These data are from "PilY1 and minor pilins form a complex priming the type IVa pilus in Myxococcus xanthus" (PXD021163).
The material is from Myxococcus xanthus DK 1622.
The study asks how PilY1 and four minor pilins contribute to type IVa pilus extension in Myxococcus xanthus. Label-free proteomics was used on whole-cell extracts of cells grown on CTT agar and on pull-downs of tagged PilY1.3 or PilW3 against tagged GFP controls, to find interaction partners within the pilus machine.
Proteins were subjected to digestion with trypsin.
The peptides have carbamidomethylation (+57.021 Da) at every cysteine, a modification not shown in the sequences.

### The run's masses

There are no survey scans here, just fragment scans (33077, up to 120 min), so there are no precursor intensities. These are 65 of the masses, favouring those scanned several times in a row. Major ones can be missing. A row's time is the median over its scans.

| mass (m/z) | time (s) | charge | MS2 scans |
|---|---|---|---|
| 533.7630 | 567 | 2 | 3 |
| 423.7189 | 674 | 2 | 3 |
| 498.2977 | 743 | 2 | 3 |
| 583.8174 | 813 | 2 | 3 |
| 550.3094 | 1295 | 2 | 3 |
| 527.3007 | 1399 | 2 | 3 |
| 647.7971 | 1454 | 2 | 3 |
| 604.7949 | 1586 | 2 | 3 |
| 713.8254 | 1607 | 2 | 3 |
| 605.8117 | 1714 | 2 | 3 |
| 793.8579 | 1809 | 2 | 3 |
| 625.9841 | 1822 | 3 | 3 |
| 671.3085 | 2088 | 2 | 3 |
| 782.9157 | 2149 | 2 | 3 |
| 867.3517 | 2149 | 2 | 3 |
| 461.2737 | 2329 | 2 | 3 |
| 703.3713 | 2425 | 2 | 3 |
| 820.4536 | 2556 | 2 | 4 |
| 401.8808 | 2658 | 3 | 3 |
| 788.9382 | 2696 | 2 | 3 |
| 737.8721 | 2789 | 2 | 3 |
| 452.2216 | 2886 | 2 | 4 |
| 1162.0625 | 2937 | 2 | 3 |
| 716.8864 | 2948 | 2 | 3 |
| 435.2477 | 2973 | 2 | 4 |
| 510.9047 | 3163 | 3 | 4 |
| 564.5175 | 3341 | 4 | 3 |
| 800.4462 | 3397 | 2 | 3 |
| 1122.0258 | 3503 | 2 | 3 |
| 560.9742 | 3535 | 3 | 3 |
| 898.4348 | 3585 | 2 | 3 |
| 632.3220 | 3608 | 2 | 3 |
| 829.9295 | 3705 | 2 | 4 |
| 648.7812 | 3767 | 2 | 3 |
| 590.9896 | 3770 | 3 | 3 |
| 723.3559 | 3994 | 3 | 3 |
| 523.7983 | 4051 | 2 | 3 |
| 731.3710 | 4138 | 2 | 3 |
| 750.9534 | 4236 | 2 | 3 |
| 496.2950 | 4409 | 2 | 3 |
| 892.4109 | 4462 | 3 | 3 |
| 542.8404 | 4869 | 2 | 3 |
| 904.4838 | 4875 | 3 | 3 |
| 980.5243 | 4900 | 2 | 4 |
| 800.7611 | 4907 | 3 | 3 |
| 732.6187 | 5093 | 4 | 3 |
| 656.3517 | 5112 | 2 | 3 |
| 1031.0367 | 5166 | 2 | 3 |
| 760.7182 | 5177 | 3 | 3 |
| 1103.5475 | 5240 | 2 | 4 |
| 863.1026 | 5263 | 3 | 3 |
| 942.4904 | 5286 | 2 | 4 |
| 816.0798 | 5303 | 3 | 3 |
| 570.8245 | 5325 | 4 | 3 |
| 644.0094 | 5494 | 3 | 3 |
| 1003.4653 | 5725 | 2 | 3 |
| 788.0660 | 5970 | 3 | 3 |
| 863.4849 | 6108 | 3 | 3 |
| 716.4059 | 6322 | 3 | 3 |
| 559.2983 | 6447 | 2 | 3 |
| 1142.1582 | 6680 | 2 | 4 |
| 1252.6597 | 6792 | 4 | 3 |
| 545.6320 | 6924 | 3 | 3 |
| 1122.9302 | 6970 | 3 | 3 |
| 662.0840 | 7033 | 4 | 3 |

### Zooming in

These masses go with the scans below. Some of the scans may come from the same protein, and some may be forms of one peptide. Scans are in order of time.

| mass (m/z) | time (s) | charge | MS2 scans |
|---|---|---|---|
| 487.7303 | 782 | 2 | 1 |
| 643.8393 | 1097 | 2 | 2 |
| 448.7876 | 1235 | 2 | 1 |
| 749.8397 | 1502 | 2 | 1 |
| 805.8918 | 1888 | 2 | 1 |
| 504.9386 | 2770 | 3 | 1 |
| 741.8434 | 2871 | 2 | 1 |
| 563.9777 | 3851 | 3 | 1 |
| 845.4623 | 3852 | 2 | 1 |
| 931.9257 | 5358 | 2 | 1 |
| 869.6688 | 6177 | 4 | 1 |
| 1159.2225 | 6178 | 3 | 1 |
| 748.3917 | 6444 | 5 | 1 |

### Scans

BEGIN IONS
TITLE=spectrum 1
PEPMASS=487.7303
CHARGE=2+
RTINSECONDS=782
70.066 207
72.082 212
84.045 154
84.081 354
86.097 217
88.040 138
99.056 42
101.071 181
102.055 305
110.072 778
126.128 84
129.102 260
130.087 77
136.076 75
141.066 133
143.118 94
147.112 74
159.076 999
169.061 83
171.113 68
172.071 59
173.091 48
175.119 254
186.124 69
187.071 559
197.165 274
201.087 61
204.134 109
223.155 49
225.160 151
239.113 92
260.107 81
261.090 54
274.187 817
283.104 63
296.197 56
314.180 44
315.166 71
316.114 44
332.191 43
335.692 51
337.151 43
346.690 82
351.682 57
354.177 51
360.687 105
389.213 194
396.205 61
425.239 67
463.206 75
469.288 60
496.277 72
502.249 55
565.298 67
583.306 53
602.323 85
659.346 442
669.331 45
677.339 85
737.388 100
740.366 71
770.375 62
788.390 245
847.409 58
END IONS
Leading candidate: DAEGNVDVR, 0.99
Fragment annotation:
mz,ion
175.119,y1
274.187,y2
389.213,y3
602.323,y5
659.346,y6
788.390,y7
187.071,b2
316.114,b3
770.375,y7-H2O
169.061,b2-H2O
88.040,a1
159.076,a2
172.071,GN internal
173.091,AE-CO internal
201.087,AE internal
72.082,V immonium
84.045,E-H2O immonium
102.055,E immonium

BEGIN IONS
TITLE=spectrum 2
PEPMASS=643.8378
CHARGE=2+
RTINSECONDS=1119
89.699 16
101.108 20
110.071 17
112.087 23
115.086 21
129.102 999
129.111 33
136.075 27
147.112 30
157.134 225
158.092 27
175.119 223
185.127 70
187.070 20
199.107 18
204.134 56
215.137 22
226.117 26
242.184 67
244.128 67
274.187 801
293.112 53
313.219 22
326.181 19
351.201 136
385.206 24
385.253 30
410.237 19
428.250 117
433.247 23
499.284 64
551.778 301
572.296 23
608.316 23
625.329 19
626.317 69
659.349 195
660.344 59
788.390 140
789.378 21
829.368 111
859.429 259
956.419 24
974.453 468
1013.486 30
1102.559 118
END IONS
Against scan 1, this peptide measures about 312.22 Da heavier. The peaks in common include that scan's y1, y2, y6 and y7. Shifted by that mass: scan 1's b2 to 499.284 (b5 here).
Leading candidate: ALKDAEGNVDVR, 0.99
Fragment annotation:
mz,ion
175.119,y1
274.187,y2
659.349,y6
788.390,y7
859.429,y8
974.453,y9
1102.559,y10
551.778,y10^2
608.316,y11^2
185.127,b2
313.219,b3
428.250,b4
499.284,b5
1013.486,b10
158.092,y1-NH3
410.237,b4-H2O
157.134,a2
187.070,DA internal
242.184,LK internal
244.128,KD internal
101.108,K immonium
112.087,R-NH3 immonium

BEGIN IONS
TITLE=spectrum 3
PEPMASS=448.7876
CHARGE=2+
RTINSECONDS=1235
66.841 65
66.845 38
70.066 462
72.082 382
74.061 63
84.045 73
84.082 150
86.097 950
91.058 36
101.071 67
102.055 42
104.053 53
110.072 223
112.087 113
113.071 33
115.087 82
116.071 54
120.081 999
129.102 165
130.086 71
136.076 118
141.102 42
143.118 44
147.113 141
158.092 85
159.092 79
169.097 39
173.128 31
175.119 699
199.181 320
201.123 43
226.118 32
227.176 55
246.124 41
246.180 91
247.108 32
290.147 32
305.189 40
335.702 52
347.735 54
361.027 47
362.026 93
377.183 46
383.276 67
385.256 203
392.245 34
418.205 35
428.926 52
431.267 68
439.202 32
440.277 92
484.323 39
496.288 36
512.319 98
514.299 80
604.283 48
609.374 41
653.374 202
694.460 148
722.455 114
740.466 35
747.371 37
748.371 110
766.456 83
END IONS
Leading candidate: LIREPLR, 0.98
Fragment annotation:
mz,ion
175.119,y1
385.256,y3
514.299,y4
335.702,y5^2
392.245,y6^2
227.176,b2
383.276,b3
512.319,b4
609.374,b5
305.189,b5^2
722.455,b6
158.092,y1-NH3
496.288,y4-H2O
653.374,y5-NH3
766.456,y6-NH3
199.181,a2
484.323,a4
694.460,a6
440.277,prec-NH3^2
70.066,P immonium
84.045,E-H2O immonium
86.097,L/I immonium
102.055,E immonium
112.087,R-NH3 immonium

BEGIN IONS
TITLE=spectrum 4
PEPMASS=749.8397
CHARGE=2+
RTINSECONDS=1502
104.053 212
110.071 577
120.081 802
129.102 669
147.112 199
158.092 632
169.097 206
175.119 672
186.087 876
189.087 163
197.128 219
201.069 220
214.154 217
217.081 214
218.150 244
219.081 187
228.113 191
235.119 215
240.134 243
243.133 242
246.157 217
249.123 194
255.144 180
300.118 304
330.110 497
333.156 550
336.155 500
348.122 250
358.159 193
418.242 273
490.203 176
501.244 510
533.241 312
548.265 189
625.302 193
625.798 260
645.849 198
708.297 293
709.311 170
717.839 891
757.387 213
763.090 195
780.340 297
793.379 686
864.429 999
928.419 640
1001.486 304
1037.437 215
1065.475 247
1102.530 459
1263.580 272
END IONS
Leading candidate: NAFTHAM(+15.99)YEAATR, 0.99
Fragment annotation:
mz,ion
175.119,y1
418.242,y4
928.419,y8
1065.475,y9
533.241,y9^2
186.087,b2
333.156,b3
793.379,y7-CH4SO
1001.486,y9-CH4SO
501.244,y9-CH4SO^2
1102.530,y10-CH4SO
158.092,a2
717.839,prec-CH4SO^2
104.053,M immonium
110.071,H immonium
120.081,F immonium

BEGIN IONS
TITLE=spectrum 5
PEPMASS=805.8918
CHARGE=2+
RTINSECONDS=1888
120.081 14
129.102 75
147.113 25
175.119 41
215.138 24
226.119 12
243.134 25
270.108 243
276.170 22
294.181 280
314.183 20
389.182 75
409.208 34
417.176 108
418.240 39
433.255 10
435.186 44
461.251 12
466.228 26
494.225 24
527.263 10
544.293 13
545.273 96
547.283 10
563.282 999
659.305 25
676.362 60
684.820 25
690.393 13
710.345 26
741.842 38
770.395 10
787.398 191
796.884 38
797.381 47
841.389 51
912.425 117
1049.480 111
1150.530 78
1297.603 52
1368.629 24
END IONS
Leading candidate: KNAFTHAMYEAATR, 0.99
Fragment annotation:
mz,ion
175.119,y1
276.170,y2
418.240,y4
547.283,y5
710.345,y6
841.389,y7
912.425,y8
1049.480,y9
1150.530,y10
1297.603,y11
1368.629,y12
684.820,y12^2
741.842,y13^2
314.183,b3
461.251,b4
770.395,b7
226.119,b2-NH3
544.293,b5-H2O
545.273,b5-NH3
659.305,b12-H2O^2
433.255,a4
796.884,prec-H2O^2
797.381,prec-NH3^2
435.186,YEAA internal
120.081,F immonium

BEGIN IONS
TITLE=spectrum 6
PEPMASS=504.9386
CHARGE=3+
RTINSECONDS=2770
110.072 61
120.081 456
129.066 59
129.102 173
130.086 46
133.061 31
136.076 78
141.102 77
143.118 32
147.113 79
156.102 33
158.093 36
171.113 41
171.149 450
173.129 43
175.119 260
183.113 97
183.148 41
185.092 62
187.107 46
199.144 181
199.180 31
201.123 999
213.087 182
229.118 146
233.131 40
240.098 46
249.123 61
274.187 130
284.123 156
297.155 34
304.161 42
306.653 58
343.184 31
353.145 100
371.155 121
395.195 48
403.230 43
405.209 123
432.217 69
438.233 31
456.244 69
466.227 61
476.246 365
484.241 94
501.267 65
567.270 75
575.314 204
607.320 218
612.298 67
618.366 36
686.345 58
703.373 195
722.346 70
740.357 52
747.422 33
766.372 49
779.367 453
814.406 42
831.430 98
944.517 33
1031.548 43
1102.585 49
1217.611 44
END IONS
Leading candidate: VVPDASLQQVATER, 0.99
Fragment annotation:
mz,ion
175.119,y1
304.161,y2
405.209,y3
476.246,y4
575.314,y5
703.373,y6
831.430,y7
944.517,y8
1031.548,y9
1102.585,y10
1217.611,y11
199.144,b2
158.093,y1-NH3
686.345,y6-NH3
343.184,y6-H2O^2
814.406,y7-NH3
171.149,a2
284.123,PDA internal
371.155,PDAS internal
484.241,PDASL internal
612.298,PDASLQ internal

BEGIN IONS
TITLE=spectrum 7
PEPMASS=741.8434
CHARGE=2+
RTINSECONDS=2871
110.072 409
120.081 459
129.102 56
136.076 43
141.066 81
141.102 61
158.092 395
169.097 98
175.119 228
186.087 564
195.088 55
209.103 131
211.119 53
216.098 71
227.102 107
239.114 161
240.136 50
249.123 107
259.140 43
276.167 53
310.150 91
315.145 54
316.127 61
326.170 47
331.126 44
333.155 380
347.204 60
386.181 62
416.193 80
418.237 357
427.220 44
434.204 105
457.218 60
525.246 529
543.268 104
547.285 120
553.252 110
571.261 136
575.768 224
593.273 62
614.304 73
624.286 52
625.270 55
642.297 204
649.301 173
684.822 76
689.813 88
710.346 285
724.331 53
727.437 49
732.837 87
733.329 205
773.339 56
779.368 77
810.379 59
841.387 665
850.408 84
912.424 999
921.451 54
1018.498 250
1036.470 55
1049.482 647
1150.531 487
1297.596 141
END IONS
Relative to scan 4, the neutral mass is about 15.99 Da lighter. The peaks in common include that scan's b2, b3, y1 and y4. Shifted by that mass, divided by the ion's charge: that scan's y8 to 912.424, y9 to 1049.482, y9^2 to 525.246.
Leading candidate: NAFTHAMYEAATR, 0.99
Fragment annotation:
mz,ion
175.119,y1
276.167,y2
347.204,y3
418.237,y4
547.285,y5
710.346,y6
841.387,y7
912.424,y8
1049.482,y9
525.246,y9^2
1150.531,y10
575.768,y10^2
1297.596,y11
649.301,y11^2
684.822,y12^2
186.087,b2
333.155,b3
434.204,b4
571.261,b5
642.297,b6
773.339,b7
259.140,y2-NH3
315.145,b3-H2O
316.127,b3-NH3
416.193,b4-H2O
553.252,b5-H2O
624.286,b6-H2O
625.270,b6-NH3
158.092,a2
543.268,a5
614.304,a6
732.837,prec-H2O^2
733.329,prec-NH3^2
209.103,HA internal
211.119,TH-CO internal
239.114,TH internal
249.123,FT internal
310.150,THA internal
386.181,FTH internal
457.218,AFTH internal
110.072,H immonium
120.081,F immonium
136.076,Y immonium

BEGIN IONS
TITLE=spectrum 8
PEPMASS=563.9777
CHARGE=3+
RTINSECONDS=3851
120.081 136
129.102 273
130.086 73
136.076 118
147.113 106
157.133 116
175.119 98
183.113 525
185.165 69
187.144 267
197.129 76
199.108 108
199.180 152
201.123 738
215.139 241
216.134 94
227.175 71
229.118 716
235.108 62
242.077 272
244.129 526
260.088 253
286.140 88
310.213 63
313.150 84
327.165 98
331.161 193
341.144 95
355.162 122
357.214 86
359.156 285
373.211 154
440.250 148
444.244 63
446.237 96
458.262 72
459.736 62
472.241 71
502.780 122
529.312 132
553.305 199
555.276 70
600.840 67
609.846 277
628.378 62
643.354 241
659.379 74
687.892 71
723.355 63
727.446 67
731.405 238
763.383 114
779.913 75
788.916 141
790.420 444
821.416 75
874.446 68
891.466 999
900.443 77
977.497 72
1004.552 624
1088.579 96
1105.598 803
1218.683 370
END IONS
Leading candidate: LDSGVLTLTFNRPEK, 0.99
Fragment annotation:
mz,ion
147.113,y1
373.211,y3
529.312,y4
643.354,y5
790.420,y6
891.466,y7
446.237,y7^2
1004.552,y8
502.780,y8^2
1105.598,y9
553.305,y9^2
1218.683,y10
609.846,y10^2
659.379,y11^2
687.892,y12^2
731.405,y13^2
788.916,y14^2
229.118,b2
472.241,b5
129.102,y1-H2O
130.086,y1-NH3
874.446,y7-NH3
1088.579,y9-NH3
600.840,y10-H2O^2
779.913,y14-H2O^2
355.162,b4-H2O
201.123,a2
444.244,a5
187.144,LT-CO internal
197.129,LT-H2O internal
215.139,LT internal
242.077,DSG-H2O internal
244.129,SGV internal
260.088,DSG internal
357.214,SGVL internal
359.156,DSGV internal
120.081,F immonium

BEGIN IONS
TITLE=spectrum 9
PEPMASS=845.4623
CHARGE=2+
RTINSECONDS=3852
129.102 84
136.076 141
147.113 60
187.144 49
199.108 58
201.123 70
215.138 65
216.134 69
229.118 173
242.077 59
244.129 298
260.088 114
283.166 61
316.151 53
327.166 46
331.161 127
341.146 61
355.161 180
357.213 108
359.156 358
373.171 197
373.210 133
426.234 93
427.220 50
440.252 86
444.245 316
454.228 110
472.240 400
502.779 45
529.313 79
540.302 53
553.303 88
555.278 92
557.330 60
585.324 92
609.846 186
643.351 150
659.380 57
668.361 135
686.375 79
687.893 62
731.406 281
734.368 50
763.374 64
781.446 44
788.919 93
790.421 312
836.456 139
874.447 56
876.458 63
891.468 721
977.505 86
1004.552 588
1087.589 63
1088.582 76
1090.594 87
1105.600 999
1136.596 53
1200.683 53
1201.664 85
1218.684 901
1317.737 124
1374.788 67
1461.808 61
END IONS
The same neutral mass as scan 8, in a different charge state and at about the same time. The peaks in common include that scan's y9, y9^2, y10, y10^2, y11^2, y12^2, y13^2 and y14^2.
Leading candidate: LDSGVLTLTFNRPEK, 0.99
Fragment annotation:
mz,ion
147.113,y1
373.210,y3
529.313,y4
643.351,y5
790.421,y6
891.468,y7
1004.552,y8
502.779,y8^2
1105.600,y9
553.303,y9^2
1218.684,y10
609.846,y10^2
659.380,y11^2
687.893,y12^2
1461.808,y13
731.406,y13^2
788.919,y14^2
229.118,b2
316.151,b3
373.171,b4
472.240,b5
585.324,b6
686.375,b7
129.102,y1-H2O
874.447,y7-NH3
1087.589,y9-H2O
1088.582,y9-NH3
1200.683,y10-H2O
1201.664,y10-NH3
355.161,b4-H2O
454.228,b5-H2O
668.361,b7-H2O
781.446,b8-H2O
201.123,a2
444.245,a5
557.330,a6
836.456,prec-H2O^2
187.144,LT-CO internal
215.138,LT internal
242.077,DSG-H2O internal
244.129,SGV internal
260.088,DSG internal
357.213,SGVL internal
359.156,DSGV internal

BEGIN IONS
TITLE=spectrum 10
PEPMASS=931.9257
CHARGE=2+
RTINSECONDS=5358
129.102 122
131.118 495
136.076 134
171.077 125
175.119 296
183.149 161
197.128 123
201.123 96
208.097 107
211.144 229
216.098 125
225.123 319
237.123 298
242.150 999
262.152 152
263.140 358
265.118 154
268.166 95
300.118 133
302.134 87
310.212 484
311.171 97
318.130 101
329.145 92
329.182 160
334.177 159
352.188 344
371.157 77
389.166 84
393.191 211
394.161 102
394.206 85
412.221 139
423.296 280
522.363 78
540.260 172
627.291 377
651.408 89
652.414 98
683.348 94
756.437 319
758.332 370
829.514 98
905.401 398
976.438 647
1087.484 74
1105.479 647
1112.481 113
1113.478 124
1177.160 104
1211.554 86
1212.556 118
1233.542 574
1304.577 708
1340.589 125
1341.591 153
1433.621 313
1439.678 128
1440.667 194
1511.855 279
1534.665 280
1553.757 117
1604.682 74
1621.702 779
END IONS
Leading candidate: LQSTEAQEAFMSFMSR, 0.99
Fragment annotation:
mz,ion
175.119,y1
262.152,y2
393.191,y3
540.260,y4
627.291,y5
758.332,y6
905.401,y7
976.438,y8
1105.479,y9
1233.542,y10
1304.577,y11
1433.621,y12
1534.665,y13
1621.702,y14
242.150,b2
329.182,b3
1604.682,y14-NH3
225.123,b2-NH3
311.171,b3-H2O
412.221,b4-H2O
216.098,QS internal
300.118,STE-H2O internal
302.134,TEA internal
318.130,STE internal
329.145,EAQ internal
389.166,STEA internal

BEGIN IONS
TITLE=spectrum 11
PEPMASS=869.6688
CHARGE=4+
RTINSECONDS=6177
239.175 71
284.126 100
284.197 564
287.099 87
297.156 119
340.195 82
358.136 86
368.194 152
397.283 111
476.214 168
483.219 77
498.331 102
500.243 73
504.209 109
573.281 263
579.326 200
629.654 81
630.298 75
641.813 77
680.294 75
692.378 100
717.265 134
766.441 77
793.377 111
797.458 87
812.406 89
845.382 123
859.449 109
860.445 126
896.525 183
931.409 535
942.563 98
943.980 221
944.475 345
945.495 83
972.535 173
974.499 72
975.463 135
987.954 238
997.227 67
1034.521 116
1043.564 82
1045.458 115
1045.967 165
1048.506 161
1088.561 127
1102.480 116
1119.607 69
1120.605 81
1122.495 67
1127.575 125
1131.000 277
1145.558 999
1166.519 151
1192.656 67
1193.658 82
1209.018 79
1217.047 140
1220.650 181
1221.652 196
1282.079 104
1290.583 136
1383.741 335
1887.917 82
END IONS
Leading candidate: AVLLTGAGNVFTAGNDIGDFMEHPPAGEDSAVFR, 0.99
Fragment annotation:
mz,ion
579.326,y5
1048.506,y10
1145.558,y11
573.281,y11^2
641.813,y12^2
845.382,y15^2
931.409,y17^2
987.954,y18^2
1045.458,y19^2
1102.480,y20^2
1131.000,y21^2
1166.519,y22^2
1217.047,y23^2
1290.583,y24^2
284.197,b3
397.283,b4
498.331,b5
797.458,b9
896.525,b10
1122.495,y21-NH3^2
1282.079,y24-NH3^2
287.099,GND internal
358.136,AGND internal
1045.967,y19^2 13C

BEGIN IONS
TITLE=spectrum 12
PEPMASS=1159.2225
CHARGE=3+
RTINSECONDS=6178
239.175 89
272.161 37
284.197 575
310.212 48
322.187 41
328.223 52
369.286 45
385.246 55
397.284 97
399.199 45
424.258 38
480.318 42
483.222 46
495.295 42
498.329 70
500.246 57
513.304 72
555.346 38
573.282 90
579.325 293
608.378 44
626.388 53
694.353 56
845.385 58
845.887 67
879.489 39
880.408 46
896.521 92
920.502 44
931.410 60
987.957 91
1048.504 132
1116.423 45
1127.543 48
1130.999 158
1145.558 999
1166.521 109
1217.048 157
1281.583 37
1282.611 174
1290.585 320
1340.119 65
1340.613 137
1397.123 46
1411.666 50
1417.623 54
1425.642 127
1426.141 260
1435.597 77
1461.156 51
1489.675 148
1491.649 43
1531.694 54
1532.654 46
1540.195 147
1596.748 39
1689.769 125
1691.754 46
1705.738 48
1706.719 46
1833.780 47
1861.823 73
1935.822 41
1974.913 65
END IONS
The same neutral mass as scan 11, at another charge and at about the same time. Recurring here: scan 11's y11^2, y15^2, y17^2, y18^2, y21^2, y22^2, y23^2 and y24^2.
Leading candidate: AVLLTGAGNVFTAGNDIGDFMEHPPAGEDSAVFR, 0.99
Fragment annotation:
mz,ion
322.187,y2
579.325,y5
694.353,y6
880.408,y8
1048.504,y10
1145.558,y11
573.282,y11^2
1282.611,y12
1411.666,y13
1689.769,y15
845.385,y15^2
1861.823,y17
931.410,y17^2
1974.913,y18
987.957,y18^2
1130.999,y21^2
1166.521,y22^2
1217.048,y23^2
1290.585,y24^2
1340.119,y25^2
1397.123,y26^2
1425.642,y27^2
1461.156,y28^2
1489.675,y29^2
1540.195,y30^2
1596.748,y31^2
284.197,b3
397.284,b4
498.329,b5
555.346,b6
626.388,b7
896.521,b10
1127.543,y11-H2O
1281.583,y24-H2O^2
1531.694,y30-NH3^2
480.318,b5-H2O
608.378,b7-H2O
879.489,b10-NH3
369.286,a4
272.161,LTG internal
310.212,LLT-H2O internal
328.223,LLT internal
385.246,LLTG internal
845.887,y15^2 13C
1340.613,y25^2 13C
1426.141,y27^2 13C

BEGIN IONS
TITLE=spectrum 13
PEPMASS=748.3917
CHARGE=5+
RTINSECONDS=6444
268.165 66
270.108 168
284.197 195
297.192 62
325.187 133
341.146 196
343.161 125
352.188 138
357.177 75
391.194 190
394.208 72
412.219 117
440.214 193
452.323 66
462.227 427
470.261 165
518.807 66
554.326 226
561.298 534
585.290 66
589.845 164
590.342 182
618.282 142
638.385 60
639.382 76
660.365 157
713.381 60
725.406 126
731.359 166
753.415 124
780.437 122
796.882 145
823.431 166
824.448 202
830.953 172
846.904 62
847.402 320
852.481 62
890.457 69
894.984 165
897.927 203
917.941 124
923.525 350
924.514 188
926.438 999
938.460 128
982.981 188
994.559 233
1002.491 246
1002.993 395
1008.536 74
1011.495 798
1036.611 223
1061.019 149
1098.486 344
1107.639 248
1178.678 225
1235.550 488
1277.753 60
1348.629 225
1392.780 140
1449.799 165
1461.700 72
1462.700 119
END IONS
Leading candidate: ALVDADKPILAAVDGPAVGIGTTMLLHCDYVVASER, 0.99
Fragment annotation:
mz,ion
391.194,y3
462.227,y4
561.298,y5
660.365,y6
823.431,y7
412.219,y7^2
938.460,y8
1098.486,y9
1235.550,y10
618.282,y10^2
1348.629,y11
1461.700,y12
731.359,y12^2
796.882,y13^2
847.402,y14^2
897.927,y15^2
926.438,y16^2
982.981,y17^2
1011.495,y18^2
1061.019,y19^2
284.197,b3
470.261,b5
585.290,b6
713.381,b7
923.525,b9
1036.611,b10
518.807,b10^2
1107.639,b11
554.326,b11^2
1178.678,b12
589.845,b12^2
1277.753,b13
639.382,b13^2
1392.780,b14
1449.799,b15
725.406,b15^2
917.941,y16-NH3^2
1002.491,y18-H2O^2
1002.993,y18-NH3^2
268.165,PAV internal
270.108,DGP internal
325.187,GPAV internal
341.146,DGPA internal
343.161,AVDG internal
357.177,AAVD internal
452.323,KPIL internal
590.342,b12^2 13C
1462.700,y12 13C

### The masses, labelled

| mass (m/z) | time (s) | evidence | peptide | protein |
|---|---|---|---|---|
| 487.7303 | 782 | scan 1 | DAEGNVDVR | Enoyl-CoA hydratase/isomerase family protein (Q1CWF3) |
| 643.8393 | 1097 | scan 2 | ALKDAEGNVDVR | Enoyl-CoA hydratase/isomerase family protein (Q1CWF3) |
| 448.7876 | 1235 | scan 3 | LIREPLR | Enoyl-CoA hydratase/isomerase family protein (Q1CWF3) |
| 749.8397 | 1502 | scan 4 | NAFTHAM(+15.99)YEAATR | Enoyl-CoA hydratase/isomerase family protein (Q1CWF3) |
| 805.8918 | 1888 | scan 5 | KNAFTHAMYEAATR | Enoyl-CoA hydratase/isomerase family protein (Q1CWF3) |
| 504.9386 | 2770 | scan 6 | VVPDASLQQVATER | Enoyl-CoA hydratase/isomerase family protein (Q1CWF3) |
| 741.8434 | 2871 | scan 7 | NAFTHAMYEAATR | Enoyl-CoA hydratase/isomerase family protein (Q1CWF3) |
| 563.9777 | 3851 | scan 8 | LDSGVLTLTFNRPEK | Enoyl-CoA hydratase/isomerase family protein (Q1CWF3) |
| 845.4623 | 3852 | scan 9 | LDSGVLTLTFNRPEK | Enoyl-CoA hydratase/isomerase family protein (Q1CWF3) |
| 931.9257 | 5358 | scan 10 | LQSTEAQEAFMSFMSR | Enoyl-CoA hydratase/isomerase family protein (Q1CWF3) |
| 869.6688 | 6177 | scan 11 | AVLLTGAGNVFTAGNDIGDFMEHPPAGEDSAVFR | Enoyl-CoA hydratase/isomerase family protein (Q1CWF3) |
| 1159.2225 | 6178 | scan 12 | AVLLTGAGNVFTAGNDIGDFMEHPPAGEDSAVFR | Enoyl-CoA hydratase/isomerase family protein (Q1CWF3) |
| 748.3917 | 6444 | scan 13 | ALVDADKPILAAVDGPAVGIGTTMLLHCDYVVASER | Enoyl-CoA hydratase/isomerase family protein (Q1CWF3) |

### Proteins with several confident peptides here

- Scans 1, 2, 3, 4, 5, 6, 7, 8, 9, 10, 11, 12 and 13: 10 peptides of Enoyl-CoA hydratase/isomerase family protein (MXAN_7157, Q1CWF3). These scans cover residues 9-83, 87-122, 177-190, 208-214 and 232-247 of its 250 residues.